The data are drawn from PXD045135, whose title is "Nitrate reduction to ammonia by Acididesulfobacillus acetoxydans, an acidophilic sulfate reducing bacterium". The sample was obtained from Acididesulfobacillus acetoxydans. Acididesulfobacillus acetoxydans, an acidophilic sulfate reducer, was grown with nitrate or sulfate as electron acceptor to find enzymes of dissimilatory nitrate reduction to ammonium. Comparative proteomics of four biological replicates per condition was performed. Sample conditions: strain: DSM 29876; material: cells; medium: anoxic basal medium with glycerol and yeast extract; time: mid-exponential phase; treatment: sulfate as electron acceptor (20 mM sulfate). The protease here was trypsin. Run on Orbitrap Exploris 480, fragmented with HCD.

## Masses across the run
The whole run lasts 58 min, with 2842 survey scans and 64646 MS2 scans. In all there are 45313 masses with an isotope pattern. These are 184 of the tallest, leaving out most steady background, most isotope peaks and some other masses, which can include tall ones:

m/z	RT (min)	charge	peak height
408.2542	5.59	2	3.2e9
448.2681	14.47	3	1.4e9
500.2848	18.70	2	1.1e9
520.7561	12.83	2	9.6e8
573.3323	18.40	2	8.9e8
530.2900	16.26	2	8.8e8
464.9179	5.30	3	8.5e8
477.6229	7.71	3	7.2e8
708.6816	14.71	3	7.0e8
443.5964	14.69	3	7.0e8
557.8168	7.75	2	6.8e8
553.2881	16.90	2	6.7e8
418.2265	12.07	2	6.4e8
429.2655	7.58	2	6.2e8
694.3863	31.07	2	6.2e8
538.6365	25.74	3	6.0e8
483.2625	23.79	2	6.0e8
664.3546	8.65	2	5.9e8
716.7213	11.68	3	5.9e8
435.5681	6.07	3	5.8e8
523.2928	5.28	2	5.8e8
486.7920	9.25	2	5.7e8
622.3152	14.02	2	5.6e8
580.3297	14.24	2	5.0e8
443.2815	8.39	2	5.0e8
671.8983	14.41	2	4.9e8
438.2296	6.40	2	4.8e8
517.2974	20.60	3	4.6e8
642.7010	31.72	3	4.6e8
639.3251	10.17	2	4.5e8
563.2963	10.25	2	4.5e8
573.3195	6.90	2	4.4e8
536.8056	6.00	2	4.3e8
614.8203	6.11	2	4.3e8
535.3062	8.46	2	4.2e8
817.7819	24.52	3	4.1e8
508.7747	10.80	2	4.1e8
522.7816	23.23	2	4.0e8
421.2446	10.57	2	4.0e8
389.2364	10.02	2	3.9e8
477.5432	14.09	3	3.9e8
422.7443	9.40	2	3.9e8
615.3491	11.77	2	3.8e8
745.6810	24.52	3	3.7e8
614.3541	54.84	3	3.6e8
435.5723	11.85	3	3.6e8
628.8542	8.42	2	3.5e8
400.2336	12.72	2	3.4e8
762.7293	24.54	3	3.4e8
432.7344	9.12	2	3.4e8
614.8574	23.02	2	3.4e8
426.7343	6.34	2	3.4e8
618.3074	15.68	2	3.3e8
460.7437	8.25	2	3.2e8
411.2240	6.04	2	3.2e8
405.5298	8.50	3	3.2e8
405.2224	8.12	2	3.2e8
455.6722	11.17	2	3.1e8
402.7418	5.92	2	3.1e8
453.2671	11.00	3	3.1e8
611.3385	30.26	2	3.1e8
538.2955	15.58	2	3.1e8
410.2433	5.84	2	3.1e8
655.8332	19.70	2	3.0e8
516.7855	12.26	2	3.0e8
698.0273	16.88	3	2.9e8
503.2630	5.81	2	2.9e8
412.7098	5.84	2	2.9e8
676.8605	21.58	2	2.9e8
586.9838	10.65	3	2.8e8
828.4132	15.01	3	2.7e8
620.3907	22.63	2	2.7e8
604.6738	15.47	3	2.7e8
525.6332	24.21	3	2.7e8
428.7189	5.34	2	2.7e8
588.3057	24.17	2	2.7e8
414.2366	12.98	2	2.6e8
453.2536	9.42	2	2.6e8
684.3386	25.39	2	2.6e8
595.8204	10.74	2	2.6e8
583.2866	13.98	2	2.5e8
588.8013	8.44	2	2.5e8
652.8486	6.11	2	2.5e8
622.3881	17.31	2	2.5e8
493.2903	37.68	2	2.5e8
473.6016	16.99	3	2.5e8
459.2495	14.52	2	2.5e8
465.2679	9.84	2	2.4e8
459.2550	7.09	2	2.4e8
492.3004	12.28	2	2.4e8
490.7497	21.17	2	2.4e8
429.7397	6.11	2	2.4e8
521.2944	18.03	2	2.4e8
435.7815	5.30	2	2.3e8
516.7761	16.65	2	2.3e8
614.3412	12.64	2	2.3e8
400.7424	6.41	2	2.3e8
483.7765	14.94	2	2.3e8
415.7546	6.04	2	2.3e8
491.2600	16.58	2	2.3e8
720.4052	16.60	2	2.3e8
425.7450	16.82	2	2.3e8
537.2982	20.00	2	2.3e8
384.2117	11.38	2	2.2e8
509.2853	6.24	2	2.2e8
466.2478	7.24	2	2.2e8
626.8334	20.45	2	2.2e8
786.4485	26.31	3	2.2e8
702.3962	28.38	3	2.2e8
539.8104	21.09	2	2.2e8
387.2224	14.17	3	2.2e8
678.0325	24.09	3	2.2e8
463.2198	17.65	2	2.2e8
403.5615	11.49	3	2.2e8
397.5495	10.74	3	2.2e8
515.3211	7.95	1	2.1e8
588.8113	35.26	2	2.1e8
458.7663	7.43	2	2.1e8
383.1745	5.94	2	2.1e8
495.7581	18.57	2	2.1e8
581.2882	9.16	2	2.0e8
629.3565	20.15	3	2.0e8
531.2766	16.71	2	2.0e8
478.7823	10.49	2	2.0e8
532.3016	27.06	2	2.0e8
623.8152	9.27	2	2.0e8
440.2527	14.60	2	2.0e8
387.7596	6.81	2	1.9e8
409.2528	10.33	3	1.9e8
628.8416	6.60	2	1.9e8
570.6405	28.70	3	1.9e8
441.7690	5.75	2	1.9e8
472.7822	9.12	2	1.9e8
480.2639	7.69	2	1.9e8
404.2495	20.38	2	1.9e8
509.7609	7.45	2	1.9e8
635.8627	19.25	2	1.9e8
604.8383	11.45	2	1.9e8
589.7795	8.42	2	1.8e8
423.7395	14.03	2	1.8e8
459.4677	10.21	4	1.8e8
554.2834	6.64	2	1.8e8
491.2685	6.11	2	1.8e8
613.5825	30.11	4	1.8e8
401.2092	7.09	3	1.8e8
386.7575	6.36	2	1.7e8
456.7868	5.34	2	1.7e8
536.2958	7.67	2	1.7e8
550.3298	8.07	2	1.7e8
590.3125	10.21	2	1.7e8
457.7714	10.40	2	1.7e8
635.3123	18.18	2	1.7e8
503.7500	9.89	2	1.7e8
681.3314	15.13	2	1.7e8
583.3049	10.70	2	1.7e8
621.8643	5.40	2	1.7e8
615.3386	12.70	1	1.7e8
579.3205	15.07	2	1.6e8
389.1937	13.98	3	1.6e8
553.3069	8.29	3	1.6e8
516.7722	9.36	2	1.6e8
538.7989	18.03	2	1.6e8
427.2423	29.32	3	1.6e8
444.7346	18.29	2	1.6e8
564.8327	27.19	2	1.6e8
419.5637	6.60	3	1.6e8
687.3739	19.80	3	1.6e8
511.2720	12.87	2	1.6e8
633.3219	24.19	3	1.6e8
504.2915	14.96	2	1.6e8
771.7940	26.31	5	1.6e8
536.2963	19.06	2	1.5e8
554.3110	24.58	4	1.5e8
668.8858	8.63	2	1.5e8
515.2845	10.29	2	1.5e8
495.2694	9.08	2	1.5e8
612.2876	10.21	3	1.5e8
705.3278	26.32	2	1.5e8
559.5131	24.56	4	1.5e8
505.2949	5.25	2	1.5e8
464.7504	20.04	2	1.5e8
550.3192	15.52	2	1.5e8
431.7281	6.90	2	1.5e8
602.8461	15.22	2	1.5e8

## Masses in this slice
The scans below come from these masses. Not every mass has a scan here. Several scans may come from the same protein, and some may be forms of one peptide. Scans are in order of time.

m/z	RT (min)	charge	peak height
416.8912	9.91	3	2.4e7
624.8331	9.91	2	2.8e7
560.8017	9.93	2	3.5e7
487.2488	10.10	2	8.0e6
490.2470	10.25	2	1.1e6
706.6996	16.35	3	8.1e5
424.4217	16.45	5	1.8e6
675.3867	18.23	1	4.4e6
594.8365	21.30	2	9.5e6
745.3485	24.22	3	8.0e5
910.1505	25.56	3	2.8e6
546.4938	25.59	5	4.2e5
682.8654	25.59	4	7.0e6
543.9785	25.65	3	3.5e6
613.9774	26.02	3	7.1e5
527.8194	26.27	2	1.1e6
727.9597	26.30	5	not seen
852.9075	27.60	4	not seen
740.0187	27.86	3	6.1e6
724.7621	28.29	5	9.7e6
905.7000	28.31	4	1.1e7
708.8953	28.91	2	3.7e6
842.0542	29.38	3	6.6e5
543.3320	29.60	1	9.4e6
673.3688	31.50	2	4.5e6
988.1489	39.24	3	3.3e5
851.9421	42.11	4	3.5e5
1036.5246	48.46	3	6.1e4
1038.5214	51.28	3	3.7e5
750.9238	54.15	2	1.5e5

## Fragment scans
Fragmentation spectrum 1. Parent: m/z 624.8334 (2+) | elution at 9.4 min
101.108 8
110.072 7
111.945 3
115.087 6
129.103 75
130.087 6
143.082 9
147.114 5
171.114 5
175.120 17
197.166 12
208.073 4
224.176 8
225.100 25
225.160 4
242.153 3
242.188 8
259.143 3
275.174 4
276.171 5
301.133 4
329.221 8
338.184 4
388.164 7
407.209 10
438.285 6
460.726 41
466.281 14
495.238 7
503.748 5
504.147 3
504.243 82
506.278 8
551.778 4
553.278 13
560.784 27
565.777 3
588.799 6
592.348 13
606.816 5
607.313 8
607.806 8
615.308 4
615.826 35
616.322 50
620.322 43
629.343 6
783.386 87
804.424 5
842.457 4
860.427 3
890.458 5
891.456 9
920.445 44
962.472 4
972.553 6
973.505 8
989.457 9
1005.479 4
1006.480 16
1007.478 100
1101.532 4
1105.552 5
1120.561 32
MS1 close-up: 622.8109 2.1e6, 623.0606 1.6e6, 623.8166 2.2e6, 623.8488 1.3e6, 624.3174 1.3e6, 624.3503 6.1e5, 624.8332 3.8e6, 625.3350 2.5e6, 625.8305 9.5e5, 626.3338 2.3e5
Labelled peaks: 175.120 y1, 276.171 y2, 407.209 y3, 506.278 y4, 620.322 y5, 783.386 y6, 920.445 y7, 460.726 y7++, 1007.478 y8, 504.243 y8++, 1120.561 y9, 560.784 y9++, 242.188 b2, 329.221 b3, 466.281 b4, 629.343 b5, 842.457 b7, 973.505 b8, 259.143 y2-NH3, 495.238 y8-H2O++, 551.778 y9-H2O++, 224.176 b2-H2O, 225.160 b2-NH3, 101.108 a1, 438.285 a4, 615.826 p-H2O++, 616.322 p-NH3++, 225.100 int(SH), 301.133 int(HY), 338.184 int(LSH), 388.164 int(SHY), 110.072 H immonium
Candidate peptides:
1. KLSHYNVMTR 99%
Protein: Formate dehydrogenase (DEACI_0613, A0A8S0WMR2)

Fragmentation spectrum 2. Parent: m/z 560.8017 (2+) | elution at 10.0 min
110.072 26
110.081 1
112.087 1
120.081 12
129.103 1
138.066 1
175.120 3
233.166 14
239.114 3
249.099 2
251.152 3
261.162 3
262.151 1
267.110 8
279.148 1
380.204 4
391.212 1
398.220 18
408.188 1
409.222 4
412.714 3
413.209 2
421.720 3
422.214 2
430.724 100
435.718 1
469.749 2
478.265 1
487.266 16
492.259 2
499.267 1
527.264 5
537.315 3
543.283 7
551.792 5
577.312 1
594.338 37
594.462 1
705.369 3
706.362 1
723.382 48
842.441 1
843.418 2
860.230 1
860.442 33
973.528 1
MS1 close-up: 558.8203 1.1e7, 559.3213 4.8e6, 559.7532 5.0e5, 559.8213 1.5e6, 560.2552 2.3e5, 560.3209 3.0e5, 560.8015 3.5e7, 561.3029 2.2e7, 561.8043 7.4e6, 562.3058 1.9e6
Labelled peaks: 175.120 y1, 262.151 y2, 409.222 y3, 537.315 y4, 594.338 y5, 723.382 y6, 860.442 y7, 430.724 y7++, 973.528 y8, 487.266 y8++, 261.162 b2, 398.220 b3, 527.264 b4, 391.212 y3-H2O, 577.312 y5-NH3, 705.369 y6-H2O, 706.362 y6-NH3, 843.418 y7-NH3, 422.214 y7-NH3++, 478.265 y8-H2O++, 421.720 b7-NH3++, 233.166 a2, 499.267 a4, 551.792 p-H2O++, 239.114 int(HE-CO), 249.099 int(HE-H2O), 251.152 int(LH), 267.110 int(HE), 110.072 H immonium, 112.087 R-NH3 immonium, 120.081 F immonium
Candidate peptides:
1. FLHEGKFSR 99%
Protein: Formate dehydrogenase (DEACI_0613, A0A8S0WMR2)

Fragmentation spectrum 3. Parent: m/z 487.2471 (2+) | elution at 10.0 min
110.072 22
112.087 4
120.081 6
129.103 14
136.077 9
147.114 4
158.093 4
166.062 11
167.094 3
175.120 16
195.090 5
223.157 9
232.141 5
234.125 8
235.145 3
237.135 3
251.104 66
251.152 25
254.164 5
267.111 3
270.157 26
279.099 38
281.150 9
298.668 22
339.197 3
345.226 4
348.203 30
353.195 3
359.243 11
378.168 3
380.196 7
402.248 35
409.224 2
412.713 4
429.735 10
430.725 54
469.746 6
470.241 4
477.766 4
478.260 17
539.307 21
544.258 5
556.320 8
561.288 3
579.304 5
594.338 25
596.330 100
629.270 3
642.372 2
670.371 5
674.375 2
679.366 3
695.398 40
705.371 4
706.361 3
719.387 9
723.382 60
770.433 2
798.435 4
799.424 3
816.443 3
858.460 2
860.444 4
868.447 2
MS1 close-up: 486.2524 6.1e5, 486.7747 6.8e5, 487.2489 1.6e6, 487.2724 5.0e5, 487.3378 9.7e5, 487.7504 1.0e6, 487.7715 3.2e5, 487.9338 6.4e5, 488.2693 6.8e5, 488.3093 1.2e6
Labelled peaks: 175.120 y1, 232.141 y2, 345.226 y3, 402.248 y4, 539.307 y5, 270.157 y5++, 596.330 y6, 298.668 y6++, 695.398 y7, 348.203 y7++, 858.460 y8, 429.735 y8++, 279.099 b2, 378.168 b3, 629.270 b6, 158.093 y1-NH3, 579.304 y6-NH3, 251.104 a2, 167.094 int(GH-CO), 195.090 int(GH), 110.072 H immonium, 112.087 R-NH3 immonium, 136.077 Y immonium
Candidate peptides:
1. DYVGHGIGR 99%
Protein: Methionine aminopeptidase (map, A0A8S0VVW3)

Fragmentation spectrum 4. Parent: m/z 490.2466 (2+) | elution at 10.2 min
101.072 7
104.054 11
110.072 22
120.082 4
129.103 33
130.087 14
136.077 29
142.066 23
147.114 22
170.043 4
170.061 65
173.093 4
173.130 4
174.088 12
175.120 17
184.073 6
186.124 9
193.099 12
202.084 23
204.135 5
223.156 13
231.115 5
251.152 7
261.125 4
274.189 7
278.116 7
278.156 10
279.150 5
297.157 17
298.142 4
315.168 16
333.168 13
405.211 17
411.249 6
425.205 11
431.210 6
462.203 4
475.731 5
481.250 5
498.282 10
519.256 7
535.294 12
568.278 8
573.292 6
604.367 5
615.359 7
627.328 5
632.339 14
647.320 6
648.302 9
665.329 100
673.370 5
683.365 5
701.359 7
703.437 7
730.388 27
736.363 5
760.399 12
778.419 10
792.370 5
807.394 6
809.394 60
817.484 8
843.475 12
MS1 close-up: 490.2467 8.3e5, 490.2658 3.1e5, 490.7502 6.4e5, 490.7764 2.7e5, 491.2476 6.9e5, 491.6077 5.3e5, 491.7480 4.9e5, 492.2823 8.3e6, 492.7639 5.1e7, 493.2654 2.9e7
Labelled peaks: 147.114 y1, 204.135 y2, 405.211 y4, 568.278 y5, 665.329 y6, 333.168 y6++, 778.419 y7, 202.084 b2, 315.168 b3, 129.103 y1-H2O, 130.087 y1-NH3, 186.124 y2-H2O, 647.320 y6-H2O, 648.302 y6-NH3, 760.399 y7-H2O, 184.073 b2-H2O, 297.157 b3-H2O, 298.142 b3-NH3, 174.088 a2, 462.203 int(PYSN), 136.077 Y immonium
Candidate peptides:
1. NSLPYSNGK 99%
Protein: Alpha/Beta hydrolase fold (DEACI_1081, A0A8S0W285)

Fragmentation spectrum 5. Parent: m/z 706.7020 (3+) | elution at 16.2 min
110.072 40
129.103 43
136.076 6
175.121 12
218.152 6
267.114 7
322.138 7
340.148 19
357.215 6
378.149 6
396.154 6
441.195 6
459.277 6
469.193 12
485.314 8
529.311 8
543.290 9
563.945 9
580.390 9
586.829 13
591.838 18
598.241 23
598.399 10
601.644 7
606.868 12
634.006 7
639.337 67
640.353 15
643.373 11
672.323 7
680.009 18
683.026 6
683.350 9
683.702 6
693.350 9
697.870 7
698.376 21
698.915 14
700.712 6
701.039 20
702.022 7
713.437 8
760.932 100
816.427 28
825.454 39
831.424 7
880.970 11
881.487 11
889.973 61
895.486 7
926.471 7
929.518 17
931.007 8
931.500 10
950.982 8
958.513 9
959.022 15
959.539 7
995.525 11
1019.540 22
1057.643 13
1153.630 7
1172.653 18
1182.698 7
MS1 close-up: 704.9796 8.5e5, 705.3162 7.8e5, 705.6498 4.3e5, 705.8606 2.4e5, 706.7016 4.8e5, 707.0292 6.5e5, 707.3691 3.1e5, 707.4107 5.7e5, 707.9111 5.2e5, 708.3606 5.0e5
Labelled peaks: 175.121 y1, 591.838 y11++, 760.932 y14++, 825.454 y15++, 889.973 y16++, 958.513 y17++, 683.026 y18+++, 340.148 b3, 469.193 b4, 598.241 b5, 880.970 y16-H2O++, 322.138 b3-H2O, 441.195 a4, 700.712 p-H2O+++, 701.039 p-NH3+++, 396.154 int(HEE), 110.072 H immonium, 959.022 y17++ isotope
Candidate peptides:
1. AMHEEPQIPNFGKPGRGPR 90%
Protein: Methionine aminopeptidase (map, A0A8S0VVW3)
Probable co-eluting peptide: KLDKIDELGGAVR/2 at m/z 707.41, with 357.215 b3, 485.314 b4, 598.399 b5, 816.427 y8, 929.518 y9

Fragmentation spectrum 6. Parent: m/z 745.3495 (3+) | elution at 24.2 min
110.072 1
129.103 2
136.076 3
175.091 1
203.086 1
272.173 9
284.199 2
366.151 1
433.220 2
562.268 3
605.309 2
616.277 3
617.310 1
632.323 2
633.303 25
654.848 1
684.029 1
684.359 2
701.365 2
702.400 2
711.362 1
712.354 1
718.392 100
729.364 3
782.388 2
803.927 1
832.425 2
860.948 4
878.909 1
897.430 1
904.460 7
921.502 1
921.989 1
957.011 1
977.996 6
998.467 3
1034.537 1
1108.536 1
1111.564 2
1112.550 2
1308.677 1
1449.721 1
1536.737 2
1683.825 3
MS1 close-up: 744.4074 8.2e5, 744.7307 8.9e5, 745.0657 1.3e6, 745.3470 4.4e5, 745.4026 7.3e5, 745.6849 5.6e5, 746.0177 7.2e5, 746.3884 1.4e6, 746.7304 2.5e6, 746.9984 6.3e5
Labelled peaks: 711.362 y6, 782.388 y7, 897.430 y8, 998.467 y9, 1111.564 y10, 203.086 b2, 366.151 b3, 175.091 a2, 110.072 H immonium, 136.076 Y immonium
Candidate peptides:
1. AMYIM[Oxidation]GEDPVLTDADANHVR 90%
Protein: Formate dehydrogenase (DEACI_0613, A0A8S0WMR2)

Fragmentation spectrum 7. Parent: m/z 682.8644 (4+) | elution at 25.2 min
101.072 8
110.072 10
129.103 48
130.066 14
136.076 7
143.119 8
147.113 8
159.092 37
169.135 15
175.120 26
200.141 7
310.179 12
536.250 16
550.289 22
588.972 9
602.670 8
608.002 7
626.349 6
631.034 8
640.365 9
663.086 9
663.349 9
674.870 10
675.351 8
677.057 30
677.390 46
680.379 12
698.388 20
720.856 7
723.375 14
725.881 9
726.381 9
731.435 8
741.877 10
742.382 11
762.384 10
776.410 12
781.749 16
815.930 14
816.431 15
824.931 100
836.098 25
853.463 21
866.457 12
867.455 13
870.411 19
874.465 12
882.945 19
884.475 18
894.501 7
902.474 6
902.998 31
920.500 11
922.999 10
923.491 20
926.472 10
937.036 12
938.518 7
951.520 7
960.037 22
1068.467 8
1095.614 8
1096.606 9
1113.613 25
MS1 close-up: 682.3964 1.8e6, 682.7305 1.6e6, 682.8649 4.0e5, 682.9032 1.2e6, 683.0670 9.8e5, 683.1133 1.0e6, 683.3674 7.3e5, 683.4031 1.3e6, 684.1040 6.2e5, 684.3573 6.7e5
Labelled peaks: 147.113 y1, 1113.613 y10, 725.881 y13++, 776.410 y14++, 824.931 y15++, 550.289 y15+++, 874.465 y16++, 922.999 y17++, 698.388 b7, 884.475 b8, 129.103 y1-H2O, 1095.614 y10-H2O, 815.930 y15-H2O++, 680.379 b7-H2O, 866.457 b8-H2O, 143.119 a2, 536.250 int(PTAEH), 101.072 Q immonium, 110.072 H immonium, 159.092 W immonium, 726.381 y13++ isotope, 816.431 y15-H2O++ isotope
Candidate peptides:
1. LGTQGLQWPVPTAEHPGTKFLHEGK 90%
Protein: Formate dehydrogenase (DEACI_0613, A0A8S0WMR2)

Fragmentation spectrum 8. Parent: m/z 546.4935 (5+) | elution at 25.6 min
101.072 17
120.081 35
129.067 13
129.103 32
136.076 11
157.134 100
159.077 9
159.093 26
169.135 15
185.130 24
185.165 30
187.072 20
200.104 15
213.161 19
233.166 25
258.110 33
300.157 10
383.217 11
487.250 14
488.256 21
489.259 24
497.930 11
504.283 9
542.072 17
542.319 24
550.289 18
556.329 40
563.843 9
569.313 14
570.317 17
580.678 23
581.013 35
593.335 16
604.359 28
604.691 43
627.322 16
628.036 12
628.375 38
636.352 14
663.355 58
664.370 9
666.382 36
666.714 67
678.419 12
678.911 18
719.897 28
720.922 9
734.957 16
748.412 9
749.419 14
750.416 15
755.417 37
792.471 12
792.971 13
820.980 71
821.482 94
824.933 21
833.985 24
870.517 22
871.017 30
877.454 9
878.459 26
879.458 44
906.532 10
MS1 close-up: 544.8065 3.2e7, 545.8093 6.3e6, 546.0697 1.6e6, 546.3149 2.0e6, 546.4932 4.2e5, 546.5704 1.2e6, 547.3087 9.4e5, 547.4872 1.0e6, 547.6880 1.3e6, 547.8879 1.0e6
Labelled peaks: 824.933 y15++, 550.289 y15+++, 570.317 b6, 129.103 y1-H2O, 101.072 Q immonium, 120.081 F immonium, 159.093 W immonium
Candidate peptides:
1. LGTQGLQWPVPTAEHPGTKFLHEGK 60%
Protein: Formate dehydrogenase (DEACI_0613, A0A8S0WMR2), if the peptide is right

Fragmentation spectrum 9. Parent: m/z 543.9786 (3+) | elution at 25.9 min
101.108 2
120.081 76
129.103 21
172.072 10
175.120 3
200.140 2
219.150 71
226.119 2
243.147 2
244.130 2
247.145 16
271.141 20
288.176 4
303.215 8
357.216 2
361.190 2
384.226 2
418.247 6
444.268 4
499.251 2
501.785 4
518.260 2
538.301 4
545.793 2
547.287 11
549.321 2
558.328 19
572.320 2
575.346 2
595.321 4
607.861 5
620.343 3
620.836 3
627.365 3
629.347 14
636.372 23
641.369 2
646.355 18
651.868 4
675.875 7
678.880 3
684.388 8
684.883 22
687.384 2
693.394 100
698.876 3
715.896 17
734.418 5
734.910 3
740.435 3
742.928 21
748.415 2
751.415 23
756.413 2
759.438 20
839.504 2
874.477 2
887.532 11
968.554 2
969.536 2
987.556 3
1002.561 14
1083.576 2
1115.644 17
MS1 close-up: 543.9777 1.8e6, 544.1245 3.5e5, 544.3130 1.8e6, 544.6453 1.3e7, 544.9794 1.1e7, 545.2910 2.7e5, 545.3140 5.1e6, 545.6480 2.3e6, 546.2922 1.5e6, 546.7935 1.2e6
Labelled peaks: 175.120 y1, 575.346 y4, 288.176 y4++, 545.793 y9++, 595.321 y10++, 651.868 y11++, 687.384 y12++, 715.896 y13++, 751.415 y14++, 200.140 b2, 101.108 a1, 538.301 p-NH3+++
Candidate peptides:
1. KAGAIVGETLDLMRR 90%
Protein: Methionine aminopeptidase (map, A0A8S0VVW3)
Probable co-eluting peptide: FVNGVLDKLVEDRK/3 at m/z 544.65, with 247.145 b2, 303.215 y2, 361.190 b3, 547.287 y4, 646.355 y5, 759.438 y6, 887.532 y7, 1002.561 y8, 1115.644 y9

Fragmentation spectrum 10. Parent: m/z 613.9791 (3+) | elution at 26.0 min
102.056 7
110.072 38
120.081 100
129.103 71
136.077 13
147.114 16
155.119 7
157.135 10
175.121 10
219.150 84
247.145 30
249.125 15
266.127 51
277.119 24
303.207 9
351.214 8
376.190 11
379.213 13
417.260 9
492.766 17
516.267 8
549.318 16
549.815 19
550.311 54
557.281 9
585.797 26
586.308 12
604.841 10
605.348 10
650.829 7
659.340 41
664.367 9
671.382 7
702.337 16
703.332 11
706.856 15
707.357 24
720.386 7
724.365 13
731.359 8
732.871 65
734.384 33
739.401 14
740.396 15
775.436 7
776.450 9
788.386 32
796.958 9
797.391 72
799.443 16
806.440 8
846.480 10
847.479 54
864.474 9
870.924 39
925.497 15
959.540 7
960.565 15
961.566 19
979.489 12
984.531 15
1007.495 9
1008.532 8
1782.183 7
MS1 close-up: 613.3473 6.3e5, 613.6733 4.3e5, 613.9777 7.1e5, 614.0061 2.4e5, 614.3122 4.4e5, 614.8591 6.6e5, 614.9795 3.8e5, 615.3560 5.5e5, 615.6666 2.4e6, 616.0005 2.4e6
Labelled peaks: 417.260 y3, 734.384 y6, 847.479 y7, 984.531 y8, 492.766 y8++, 585.797 y10++, 659.340 y11++, 732.871 y12++, 797.391 y13++, 870.924 y14++, 247.145 b2, 376.190 b3, 650.829 y11-NH3++, 724.365 y12-NH3++, 788.386 y13-H2O++, 703.332 b12-H2O++, 219.150 a2, 249.125 int(FE-CO), 277.119 int(FE), 102.056 E immonium, 110.072 H immonium, 120.081 F immonium
Candidate peptides:
1. VFEFFGEHLSTEKRN 99%
Protein: Alpha/Beta hydrolase fold (DEACI_1081, A0A8S0W285)
Probable co-eluting peptide: AGHLAMDILGVK/2 at m/z 612.85, with 147.114 y1, 266.127 b3, 303.207 y3, 379.213 b4, 846.480 y8

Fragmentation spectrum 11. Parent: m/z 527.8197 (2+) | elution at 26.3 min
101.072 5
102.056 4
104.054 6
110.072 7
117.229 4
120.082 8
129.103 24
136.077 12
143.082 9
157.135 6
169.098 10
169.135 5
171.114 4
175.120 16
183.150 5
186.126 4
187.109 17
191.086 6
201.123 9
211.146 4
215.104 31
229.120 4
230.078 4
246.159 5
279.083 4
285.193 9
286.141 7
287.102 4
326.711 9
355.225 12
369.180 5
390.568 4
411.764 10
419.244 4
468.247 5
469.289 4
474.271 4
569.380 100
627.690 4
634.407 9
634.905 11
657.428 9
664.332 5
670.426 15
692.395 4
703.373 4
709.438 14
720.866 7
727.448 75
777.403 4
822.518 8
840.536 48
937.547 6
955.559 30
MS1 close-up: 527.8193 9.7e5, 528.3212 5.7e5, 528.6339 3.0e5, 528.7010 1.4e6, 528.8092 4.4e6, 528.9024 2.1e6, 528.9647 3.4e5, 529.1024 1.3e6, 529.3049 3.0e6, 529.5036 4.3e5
Labelled peaks: 175.120 y1, 246.159 y2, 569.380 y5, 285.193 y5++, 670.426 y6, 727.448 y7, 840.536 y8, 955.559 y9, 215.104 b2, 326.711 y6-H2O++, 709.438 y7-H2O, 355.225 y7-H2O++, 822.518 y8-H2O, 411.764 y8-H2O++, 937.547 y9-H2O, 468.247 b5-H2O, 187.109 a2, 171.114 int(LG), 183.150 int(PL-CO), 201.123 int(DL-CO), 211.146 int(PL), 229.120 int(DL), 286.141 int(DLG)
Candidate peptides:
1. VDLGTPLLAR 99%
Protein: Hydrogenase accessory protein HypB (DEACI_1592, A0A8S0XXC8)

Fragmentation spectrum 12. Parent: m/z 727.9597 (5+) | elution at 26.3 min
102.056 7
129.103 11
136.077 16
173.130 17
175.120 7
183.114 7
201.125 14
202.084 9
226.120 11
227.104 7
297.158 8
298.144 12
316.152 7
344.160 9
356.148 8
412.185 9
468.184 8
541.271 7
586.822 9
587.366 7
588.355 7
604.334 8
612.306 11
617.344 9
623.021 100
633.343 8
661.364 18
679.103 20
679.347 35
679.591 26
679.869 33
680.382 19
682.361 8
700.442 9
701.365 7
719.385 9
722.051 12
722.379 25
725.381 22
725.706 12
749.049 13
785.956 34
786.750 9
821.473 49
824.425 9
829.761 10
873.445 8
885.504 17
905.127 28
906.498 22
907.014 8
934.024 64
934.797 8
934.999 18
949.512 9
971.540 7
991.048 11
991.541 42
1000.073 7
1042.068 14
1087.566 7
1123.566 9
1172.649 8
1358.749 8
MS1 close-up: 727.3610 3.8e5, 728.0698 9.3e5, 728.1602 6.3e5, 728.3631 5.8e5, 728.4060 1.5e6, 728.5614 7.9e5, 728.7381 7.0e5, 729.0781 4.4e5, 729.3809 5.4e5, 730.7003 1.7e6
Labelled peaks: 588.355 y5, 604.334 y16+++, 949.512 y17++, 633.343 y17+++, 682.361 y18+++, 1087.566 y19++, 725.381 y19+++, 749.049 y20+++, 786.750 y21+++, 829.761 y22+++, 905.127 y24+++, 202.084 b2, 344.160 b4, 129.103 y1-H2O, 102.056 E immonium, 136.077 Y immonium
Candidate peptides:
1. NSAALESYSPEELAEM[Oxidation]SPQDAERLGIKDGERVK 90%
Protein: Formate dehydrogenase (DEACI_0613, A0A8S0WMR2)
Probable co-eluting peptide: VTDPQAIVSVNSGDVLQVGKR/3 at m/z 728.07, with 175.120 y1, 201.125 b2, 316.152 b3, 587.366 y5, 612.306 b6, 1172.649 y11, 1358.749 y13

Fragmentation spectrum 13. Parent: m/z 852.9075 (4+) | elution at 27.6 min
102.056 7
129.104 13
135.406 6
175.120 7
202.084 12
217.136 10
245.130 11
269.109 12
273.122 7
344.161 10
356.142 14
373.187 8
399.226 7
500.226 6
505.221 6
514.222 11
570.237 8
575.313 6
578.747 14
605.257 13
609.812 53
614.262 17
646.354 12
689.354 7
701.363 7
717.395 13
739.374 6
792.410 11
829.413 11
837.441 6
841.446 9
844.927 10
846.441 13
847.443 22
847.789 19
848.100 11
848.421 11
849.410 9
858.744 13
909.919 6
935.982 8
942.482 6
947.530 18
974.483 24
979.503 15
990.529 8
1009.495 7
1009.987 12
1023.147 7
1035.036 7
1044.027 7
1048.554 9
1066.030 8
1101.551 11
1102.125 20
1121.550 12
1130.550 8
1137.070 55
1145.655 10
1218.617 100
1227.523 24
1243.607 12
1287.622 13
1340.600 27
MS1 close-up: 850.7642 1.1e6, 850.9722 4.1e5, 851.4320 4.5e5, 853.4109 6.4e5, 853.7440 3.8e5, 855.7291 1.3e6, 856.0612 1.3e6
Relative to scan 12, the neutral mass is about 227.16 Da lighter. The peaks in common include that scan's b2 and b4. Shifted by that mass, divided by the ion's charge: that scan's y24+++ to 829.413 (y22+++ here).
Labelled peaks: 175.120 y1, 717.395 y6, 792.410 y14++, 1009.495 y18++, 1066.030 y19++, 1130.550 y20++, 1243.607 y22++, 829.413 y22+++, 202.084 b2, 273.122 b3, 344.161 b4, 1121.550 y20-H2O++, 245.130 a3, 102.056 E immonium
Candidate peptides:
1. NSAALESYSPEELAEM[Oxidation]SPQDAERLGIKDGER 90%
Protein: Formate dehydrogenase (DEACI_0613, A0A8S0WMR2)

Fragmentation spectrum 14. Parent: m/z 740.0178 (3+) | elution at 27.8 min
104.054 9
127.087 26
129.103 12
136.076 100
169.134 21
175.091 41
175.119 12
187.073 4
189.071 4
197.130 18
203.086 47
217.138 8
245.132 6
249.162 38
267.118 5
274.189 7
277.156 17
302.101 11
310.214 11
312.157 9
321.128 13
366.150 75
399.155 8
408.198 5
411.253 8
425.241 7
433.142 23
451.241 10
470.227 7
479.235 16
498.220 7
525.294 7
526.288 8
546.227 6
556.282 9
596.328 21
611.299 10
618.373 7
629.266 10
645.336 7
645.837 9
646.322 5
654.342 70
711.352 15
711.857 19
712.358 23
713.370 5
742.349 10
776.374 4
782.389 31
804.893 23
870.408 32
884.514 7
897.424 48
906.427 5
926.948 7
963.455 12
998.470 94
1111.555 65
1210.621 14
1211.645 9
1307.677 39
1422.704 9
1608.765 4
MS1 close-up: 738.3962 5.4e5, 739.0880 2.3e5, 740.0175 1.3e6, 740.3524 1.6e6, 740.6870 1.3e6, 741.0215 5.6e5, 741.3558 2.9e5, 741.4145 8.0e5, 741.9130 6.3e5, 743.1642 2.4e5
Against scan 6, this peptide measures about 16.00 Da lighter. The peaks in common include scan 6's b2, b3, y6, y7, y8, y9 and y10.
Labelled peaks: 175.119 y1, 274.189 y2, 411.253 y3, 525.294 y4, 596.328 y5, 711.352 y6, 782.389 y7, 897.424 y8, 998.470 y9, 1111.555 y10, 556.282 y10++, 1210.621 y11, 1307.677 y12, 654.342 y12++, 1422.704 y13, 711.857 y13++, 776.374 y14++, 1608.765 y15, 804.893 y15++, 870.408 y16++, 926.948 y17++, 203.086 b2, 366.150 b3, 479.235 b4, 645.336 y12-H2O++, 645.837 y12-NH3++, 175.091 a2, 451.241 a4, 169.134 int(PV-CO), 187.073 int(GE), 189.071 int(MG), 197.130 int(PV), 217.138 int(IM-CO), 245.132 int(IM), 249.162 int(YI-CO), 277.156 int(YI), 302.101 int(GED), 310.214 int(PVL), 312.157 int(DPV), 399.155 int(GEDP), 408.198 int(MYI), 425.241 int(DPVL), 433.142 int(MGED), 526.288 int(PVLTD), 104.054 M immonium, 136.076 Y immonium, 712.358 y13++ isotope
Candidate peptides:
1. AMYIMGEDPVLTDADANHVR 99%
Protein: Formate dehydrogenase (DEACI_0613, A0A8S0WMR2)

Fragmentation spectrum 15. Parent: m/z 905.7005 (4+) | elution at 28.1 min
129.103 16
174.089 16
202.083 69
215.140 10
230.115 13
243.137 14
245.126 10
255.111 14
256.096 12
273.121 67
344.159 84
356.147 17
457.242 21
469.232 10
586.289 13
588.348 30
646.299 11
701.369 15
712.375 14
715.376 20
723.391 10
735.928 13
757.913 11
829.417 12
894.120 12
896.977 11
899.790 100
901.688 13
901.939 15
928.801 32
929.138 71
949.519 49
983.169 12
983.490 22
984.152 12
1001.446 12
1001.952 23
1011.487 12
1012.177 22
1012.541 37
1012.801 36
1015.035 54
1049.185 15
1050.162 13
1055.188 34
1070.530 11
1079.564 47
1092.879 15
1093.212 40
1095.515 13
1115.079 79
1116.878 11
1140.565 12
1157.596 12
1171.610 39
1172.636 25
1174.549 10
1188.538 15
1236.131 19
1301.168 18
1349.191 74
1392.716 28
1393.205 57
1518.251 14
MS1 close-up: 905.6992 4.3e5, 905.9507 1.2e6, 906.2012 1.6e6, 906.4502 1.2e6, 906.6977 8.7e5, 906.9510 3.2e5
Against scan 12, this peptide measures about 15.99 Da lighter. Recurring here: scan 12's b2, b4, y5 and y17++. Moved by the same mass, divided by the ion's charge: that scan's y19++ to 1079.564, y24+++ to 899.790.
Labelled peaks: 588.348 y5, 735.928 y13++, 949.519 y17++, 1015.035 y18++, 1079.564 y19++, 1115.079 y20++, 1171.610 y21++, 1236.131 y22++, 1349.191 y24++, 899.790 y24+++, 1392.716 y25++, 928.801 y25+++, 983.169 y26+++, 1012.177 y27+++, 1055.188 y28+++, 1092.879 y29+++, 202.083 b2, 273.121 b3, 344.159 b4, 457.242 b5, 586.289 b6, 1011.487 b28+++, 129.103 y1-H2O, 896.977 y16-H2O++, 1070.530 y19-H2O++, 255.111 b3-H2O, 256.096 b3-NH3, 174.089 a2, 245.126 a3, 215.140 int(LE-CO), 230.115 int(SAA), 243.137 int(LE), 356.147 int(PEE), 469.232 int(PEEL), 929.138 y25+++ isotope, 1093.212 y29+++ isotope
Candidate peptides:
1. NSAALESYSPEELAEMSPQDAERLGIKDGERVK 99%
Protein: Formate dehydrogenase (DEACI_0613, A0A8S0WMR2)

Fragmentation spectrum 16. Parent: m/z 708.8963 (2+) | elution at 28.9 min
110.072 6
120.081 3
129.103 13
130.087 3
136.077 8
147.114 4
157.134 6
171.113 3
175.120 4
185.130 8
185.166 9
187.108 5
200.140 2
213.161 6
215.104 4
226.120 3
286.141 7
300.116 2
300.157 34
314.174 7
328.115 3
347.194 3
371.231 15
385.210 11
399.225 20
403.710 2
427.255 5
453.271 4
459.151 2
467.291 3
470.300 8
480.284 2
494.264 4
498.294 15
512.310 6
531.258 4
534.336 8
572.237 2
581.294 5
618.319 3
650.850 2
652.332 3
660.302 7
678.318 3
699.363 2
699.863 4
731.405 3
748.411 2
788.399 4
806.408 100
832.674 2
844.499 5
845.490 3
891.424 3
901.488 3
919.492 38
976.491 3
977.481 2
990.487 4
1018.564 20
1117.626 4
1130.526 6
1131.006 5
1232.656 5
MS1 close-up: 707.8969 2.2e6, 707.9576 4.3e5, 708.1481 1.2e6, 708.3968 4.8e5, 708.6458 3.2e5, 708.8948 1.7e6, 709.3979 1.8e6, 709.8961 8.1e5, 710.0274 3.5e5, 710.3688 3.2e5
Labelled peaks: 147.114 y1, 347.194 y3, 494.264 y4, 581.294 y5, 652.332 y6, 806.408 y8, 403.710 y8++, 919.492 y9, 1018.564 y10, 1117.626 y11, 1232.656 y12, 185.130 b2, 300.157 b3, 399.225 b4, 498.294 b5, 129.103 y1-H2O, 130.087 y1-NH3, 788.399 y8-H2O, 901.488 y9-H2O, 480.284 b5-H2O, 157.134 a2, 371.231 a4, 470.300 a5, 185.166 int(VL-CO), 187.108 int(DV-CO), 213.161 int(VL), 215.104 int(DV), 226.120 int(PGA), 286.141 int(ADV), 314.174 int(DVV), 385.210 int(ADVV), 427.255 int(DVVL), 531.258 int(PGASFA), 120.081 F immonium
Candidate peptides:
1. LADVVLPGASFAEK 99%
Protein: Formate dehydrogenase (DEACI_0613, A0A8S0WMR2)

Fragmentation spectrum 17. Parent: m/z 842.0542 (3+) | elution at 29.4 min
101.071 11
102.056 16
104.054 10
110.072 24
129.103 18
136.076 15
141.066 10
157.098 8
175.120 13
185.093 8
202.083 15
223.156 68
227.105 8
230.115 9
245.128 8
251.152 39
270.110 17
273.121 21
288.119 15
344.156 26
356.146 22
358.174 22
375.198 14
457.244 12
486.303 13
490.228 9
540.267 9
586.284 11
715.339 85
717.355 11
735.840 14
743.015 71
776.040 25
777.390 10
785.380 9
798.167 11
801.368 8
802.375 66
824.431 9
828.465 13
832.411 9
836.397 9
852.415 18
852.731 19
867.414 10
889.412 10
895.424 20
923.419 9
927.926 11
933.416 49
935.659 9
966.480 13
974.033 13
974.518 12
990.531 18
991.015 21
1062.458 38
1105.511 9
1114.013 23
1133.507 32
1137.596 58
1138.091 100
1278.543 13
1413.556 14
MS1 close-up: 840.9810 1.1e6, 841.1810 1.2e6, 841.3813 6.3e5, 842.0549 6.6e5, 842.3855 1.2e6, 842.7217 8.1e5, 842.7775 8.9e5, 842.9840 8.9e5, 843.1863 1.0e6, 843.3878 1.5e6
Against scan 15, this peptide measures about 1095.63 Da lighter. The peaks in common include that scan's b2, b3, b4, b5 and b6. Moved by the same mass, divided by the ion's charge: that scan's y24++ to 801.368 (y14++ here).
Labelled peaks: 175.120 y1, 375.198 y3, 490.228 y4, 715.339 y6, 358.174 y6++, 802.375 y7, 933.416 y8, 1062.458 y9, 1133.507 y10, 801.368 y14++, 202.083 b2, 273.121 b3, 344.156 b4, 457.244 b5, 586.284 b6, 923.419 b9, 1278.543 b12, 245.128 a3, 895.424 a9, 230.115 int(SAA), 356.146 int(PEE), 540.267 int(PEELA), 101.071 Q immonium, 102.056 E immonium, 104.054 M immonium, 136.076 Y immonium
Candidate peptides:
1. NSAALESYSPEELAEMSPQDAER 90%
Protein: Formate dehydrogenase (DEACI_0613, A0A8S0WMR2)

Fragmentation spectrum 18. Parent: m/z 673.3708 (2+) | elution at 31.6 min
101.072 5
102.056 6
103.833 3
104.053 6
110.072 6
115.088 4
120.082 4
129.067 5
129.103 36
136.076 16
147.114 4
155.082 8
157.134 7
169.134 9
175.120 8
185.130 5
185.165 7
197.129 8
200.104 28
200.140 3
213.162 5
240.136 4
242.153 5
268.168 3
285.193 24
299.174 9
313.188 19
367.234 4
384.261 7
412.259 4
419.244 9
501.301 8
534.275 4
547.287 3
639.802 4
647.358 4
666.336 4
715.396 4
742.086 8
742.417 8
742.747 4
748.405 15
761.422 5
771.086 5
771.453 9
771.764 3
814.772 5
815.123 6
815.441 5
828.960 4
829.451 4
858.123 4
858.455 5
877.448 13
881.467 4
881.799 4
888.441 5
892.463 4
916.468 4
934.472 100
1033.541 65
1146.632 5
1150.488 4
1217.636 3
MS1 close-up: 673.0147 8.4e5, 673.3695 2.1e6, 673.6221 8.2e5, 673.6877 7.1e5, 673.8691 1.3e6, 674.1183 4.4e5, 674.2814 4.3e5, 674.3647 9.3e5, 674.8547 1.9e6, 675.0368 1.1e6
Labelled peaks: 175.120 y1, 419.244 y3, 534.275 y4, 647.358 y5, 748.405 y6, 877.448 y7, 934.472 y8, 1033.541 y9, 1146.632 y10, 129.067 b2, 200.104 b3, 313.188 b4, 412.259 b5, 916.468 y8-H2O, 101.072 a2, 285.193 a4, 384.261 a5, 157.134 int(AI-CO), 185.130 int(AI), 185.165 int(IV-CO), 213.162 int(IV), 242.153 int(GAI), 102.056 E immonium, 104.053 M immonium
Candidate peptides:
1. AGAIVGETLDLMR 90%
Protein: Methionine aminopeptidase (map, A0A8S0VVW3)

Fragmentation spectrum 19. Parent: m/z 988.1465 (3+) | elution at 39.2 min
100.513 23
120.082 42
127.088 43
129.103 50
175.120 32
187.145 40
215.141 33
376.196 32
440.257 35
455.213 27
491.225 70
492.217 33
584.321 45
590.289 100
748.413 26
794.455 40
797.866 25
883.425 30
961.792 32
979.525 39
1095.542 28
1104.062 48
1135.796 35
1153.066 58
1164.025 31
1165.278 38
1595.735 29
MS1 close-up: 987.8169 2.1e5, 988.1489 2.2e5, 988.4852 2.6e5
Labelled peaks: nothing assigned
Candidate peptides: unknown

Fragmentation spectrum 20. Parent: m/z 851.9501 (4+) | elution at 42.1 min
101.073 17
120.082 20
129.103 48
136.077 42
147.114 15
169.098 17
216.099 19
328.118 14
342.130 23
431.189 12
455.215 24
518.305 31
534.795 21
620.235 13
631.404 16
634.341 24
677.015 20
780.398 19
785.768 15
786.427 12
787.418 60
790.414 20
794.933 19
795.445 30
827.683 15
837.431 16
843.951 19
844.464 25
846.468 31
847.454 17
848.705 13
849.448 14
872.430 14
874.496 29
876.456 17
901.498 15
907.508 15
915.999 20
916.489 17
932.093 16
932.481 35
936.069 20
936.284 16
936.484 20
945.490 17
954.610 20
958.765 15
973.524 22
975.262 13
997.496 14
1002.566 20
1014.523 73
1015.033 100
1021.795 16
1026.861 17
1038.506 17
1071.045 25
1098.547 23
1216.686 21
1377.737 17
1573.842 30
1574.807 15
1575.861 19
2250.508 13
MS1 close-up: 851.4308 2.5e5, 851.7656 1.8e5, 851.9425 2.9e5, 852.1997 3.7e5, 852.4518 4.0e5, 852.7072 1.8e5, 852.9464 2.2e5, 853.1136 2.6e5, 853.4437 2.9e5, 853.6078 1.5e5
Labelled peaks: 147.114 y1, 518.305 y5, 954.610 y9, 1573.842 y14, 787.418 y14++, 843.951 y15++, 1014.523 y18++, 1071.045 y19++, 634.341 b6, 844.464 b8, 973.524 b9, 1377.737 b12, 129.103 y1-H2O, 169.098 b2-NH3, 847.454 p-H2O++++, 216.099 int(GTG), 328.118 int(PDD), 342.130 int(PDE), 455.215 int(LPDE), 101.073 Q immonium, 120.082 F immonium, 136.077 Y immonium, 1015.033 y18++ isotope
Candidate peptides:
1. GKGLFMPIEYQLPDELPDDEYPLLLGTGRK 90%
Protein: Formate dehydrogenase (DEACI_0613, A0A8S0WMR2)

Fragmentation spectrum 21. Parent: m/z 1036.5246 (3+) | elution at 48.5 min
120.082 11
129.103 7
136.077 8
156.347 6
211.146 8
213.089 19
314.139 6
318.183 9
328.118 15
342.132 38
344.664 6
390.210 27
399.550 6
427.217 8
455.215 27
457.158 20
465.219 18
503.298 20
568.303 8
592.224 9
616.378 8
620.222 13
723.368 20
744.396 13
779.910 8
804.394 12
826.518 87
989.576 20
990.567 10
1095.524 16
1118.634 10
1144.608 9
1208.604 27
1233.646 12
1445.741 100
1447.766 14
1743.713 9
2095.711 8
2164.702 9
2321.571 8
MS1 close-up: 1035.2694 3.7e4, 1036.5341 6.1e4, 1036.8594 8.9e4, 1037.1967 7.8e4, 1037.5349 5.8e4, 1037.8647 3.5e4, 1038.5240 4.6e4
Labelled peaks: 390.210 y4, 503.298 y5, 616.378 y6, 826.518 y8, 989.576 y9, 1118.634 y10, 1233.646 y11, 1445.741 y13, 723.368 y13++, 779.910 y14++, 318.183 b3, 465.219 b4, 804.394 b7, 1095.524 b9, 1208.604 b10, 1144.608 b10-CH4SO, 211.146 int(PI), 213.089 int(PD), 342.132 int(PDE), 455.215 int(LPDE), 457.158 int(PDDE), 620.222 int(PDDEY), 744.396 int(PIEYQL), 120.082 F immonium, 136.077 Y immonium
Candidate peptides:
1. GLFM[Oxidation]PIEYQLPDELPDDEYPLLLGTGR 99%
Protein: Formate dehydrogenase (DEACI_0613, A0A8S0WMR2)

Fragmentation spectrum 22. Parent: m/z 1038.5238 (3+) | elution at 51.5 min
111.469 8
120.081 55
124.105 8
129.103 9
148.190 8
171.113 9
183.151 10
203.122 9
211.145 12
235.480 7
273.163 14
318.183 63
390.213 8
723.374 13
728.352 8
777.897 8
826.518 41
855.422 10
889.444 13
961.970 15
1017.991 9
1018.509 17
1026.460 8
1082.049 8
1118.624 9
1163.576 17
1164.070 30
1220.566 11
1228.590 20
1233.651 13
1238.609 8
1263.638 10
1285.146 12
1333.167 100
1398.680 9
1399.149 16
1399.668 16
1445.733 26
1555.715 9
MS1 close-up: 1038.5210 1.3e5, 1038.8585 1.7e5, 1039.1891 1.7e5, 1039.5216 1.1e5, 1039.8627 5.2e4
Against scan 21, the neutral mass is about 6.00 Da heavier. Shared peaks include scan 21's b3, y4, y8, y10, y11, y13 and y13++.
Labelled peaks: 390.213 y4, 826.518 y8, 1118.624 y10, 1233.651 y11, 1445.733 y13, 723.374 y13++, 855.422 y15++, 1082.049 y19++, 1163.576 y20++, 1333.167 y23++, 1398.680 y24++, 171.113 b2, 318.183 b3, 1555.715 b13, 183.151 int(PI-CO), 211.145 int(PI), 120.081 F immonium, 1164.070 y20++ isotope
Candidate peptides:
1. GLFMPIEYQLPDELPDDEYPLLLGTGR + a sodium ion in place of a proton (+21.982 Da) (site open) 90%
Protein: Formate dehydrogenase (DEACI_0613, A0A8S0WMR2)

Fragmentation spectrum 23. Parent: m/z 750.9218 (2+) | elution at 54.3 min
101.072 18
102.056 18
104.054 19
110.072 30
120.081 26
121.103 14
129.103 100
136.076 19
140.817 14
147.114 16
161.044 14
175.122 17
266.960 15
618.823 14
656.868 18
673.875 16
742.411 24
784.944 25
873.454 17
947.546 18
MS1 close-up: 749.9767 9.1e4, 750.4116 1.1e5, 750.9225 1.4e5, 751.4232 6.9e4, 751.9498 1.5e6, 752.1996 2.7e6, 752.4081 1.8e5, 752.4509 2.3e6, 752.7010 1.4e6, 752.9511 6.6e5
Labelled peaks: nothing assigned
Candidate peptides: no confident match

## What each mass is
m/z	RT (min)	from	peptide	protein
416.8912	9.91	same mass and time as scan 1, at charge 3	KLSHYNVMTR	Formate dehydrogenase (A0A8S0WMR2)
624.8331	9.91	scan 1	KLSHYNVMTR	Formate dehydrogenase (A0A8S0WMR2)
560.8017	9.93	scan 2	FLHEGKFSR	Formate dehydrogenase (A0A8S0WMR2)
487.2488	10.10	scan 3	DYVGHGIGR	map
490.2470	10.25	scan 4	NSLPYSNGK	Alpha/Beta hydrolase fold (A0A8S0W285)
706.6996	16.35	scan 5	AMHEEPQIPNFGKPGRGPR	map
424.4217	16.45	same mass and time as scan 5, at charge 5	AMHEEPQIPNFGKPGRGPR	map
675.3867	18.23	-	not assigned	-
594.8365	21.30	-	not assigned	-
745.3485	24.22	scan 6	AMYIM[Oxidation]GEDPVLTDADANHVR	Formate dehydrogenase (A0A8S0WMR2)
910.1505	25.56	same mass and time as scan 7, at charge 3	LGTQGLQWPVPTAEHPGTKFLHEGK	Formate dehydrogenase (A0A8S0WMR2)
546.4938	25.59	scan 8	LGTQGLQWPVPTAEHPGTKFLHEGK (uncertain)	Formate dehydrogenase (A0A8S0WMR2), if the peptide is right
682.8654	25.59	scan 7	LGTQGLQWPVPTAEHPGTKFLHEGK	Formate dehydrogenase (A0A8S0WMR2)
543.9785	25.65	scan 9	KAGAIVGETLDLMRR	map
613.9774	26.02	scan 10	VFEFFGEHLSTEKRN	Alpha/Beta hydrolase fold (A0A8S0W285)
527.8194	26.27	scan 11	VDLGTPLLAR	Hydrogenase accessory protein HypB (A0A8S0XXC8)
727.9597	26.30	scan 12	NSAALESYSPEELAEM[Oxidation]SPQDAERLGIKDGERVK	Formate dehydrogenase (A0A8S0WMR2)
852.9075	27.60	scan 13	NSAALESYSPEELAEM[Oxidation]SPQDAERLGIKDGER	Formate dehydrogenase (A0A8S0WMR2)
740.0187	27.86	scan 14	AMYIMGEDPVLTDADANHVR	Formate dehydrogenase (A0A8S0WMR2)
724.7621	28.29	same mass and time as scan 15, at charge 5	NSAALESYSPEELAEMSPQDAERLGIKDGERVK	Formate dehydrogenase (A0A8S0WMR2)
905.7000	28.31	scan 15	NSAALESYSPEELAEMSPQDAERLGIKDGERVK	Formate dehydrogenase (A0A8S0WMR2)
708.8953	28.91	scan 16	LADVVLPGASFAEK	Formate dehydrogenase (A0A8S0WMR2)
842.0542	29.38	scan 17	NSAALESYSPEELAEMSPQDAER	Formate dehydrogenase (A0A8S0WMR2)
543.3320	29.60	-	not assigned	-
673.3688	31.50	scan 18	AGAIVGETLDLMR	map
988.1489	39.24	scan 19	not assigned	-
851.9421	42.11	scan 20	GKGLFMPIEYQLPDELPDDEYPLLLGTGRK	Formate dehydrogenase (A0A8S0WMR2)
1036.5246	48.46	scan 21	GLFM[Oxidation]PIEYQLPDELPDDEYPLLLGTGR	Formate dehydrogenase (A0A8S0WMR2)
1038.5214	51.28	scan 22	GLFMPIEYQLPDELPDDEYPLLLGTGR plus a sodium ion in place of a proton (+21.982 Da), site not determined	Formate dehydrogenase (A0A8S0WMR2)
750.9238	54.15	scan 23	not assigned	-

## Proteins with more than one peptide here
- Scans 1, 2, 6, 7, 12, 13, 14, 15, 16, 17, 20, 21 and 22: 10 peptides of Formate dehydrogenase (DEACI_0613, A0A8S0WMR2). These scans cover residues 252-271, 293-306 and 375-474 of its 535 residues. Scan 8 may belong here too.
- Scans 3, 5, 9 and 18: 4 peptides of Methionine aminopeptidase (map, A0A8S0VVW3). These scans cover residues 15-29 and 164-191 of its 248 residues.
- Scans 4 and 10: 2 peptides of Alpha/Beta hydrolase fold (DEACI_1081, A0A8S0W285). These scans cover residues 115-123 and 245-259 of its 259 residues.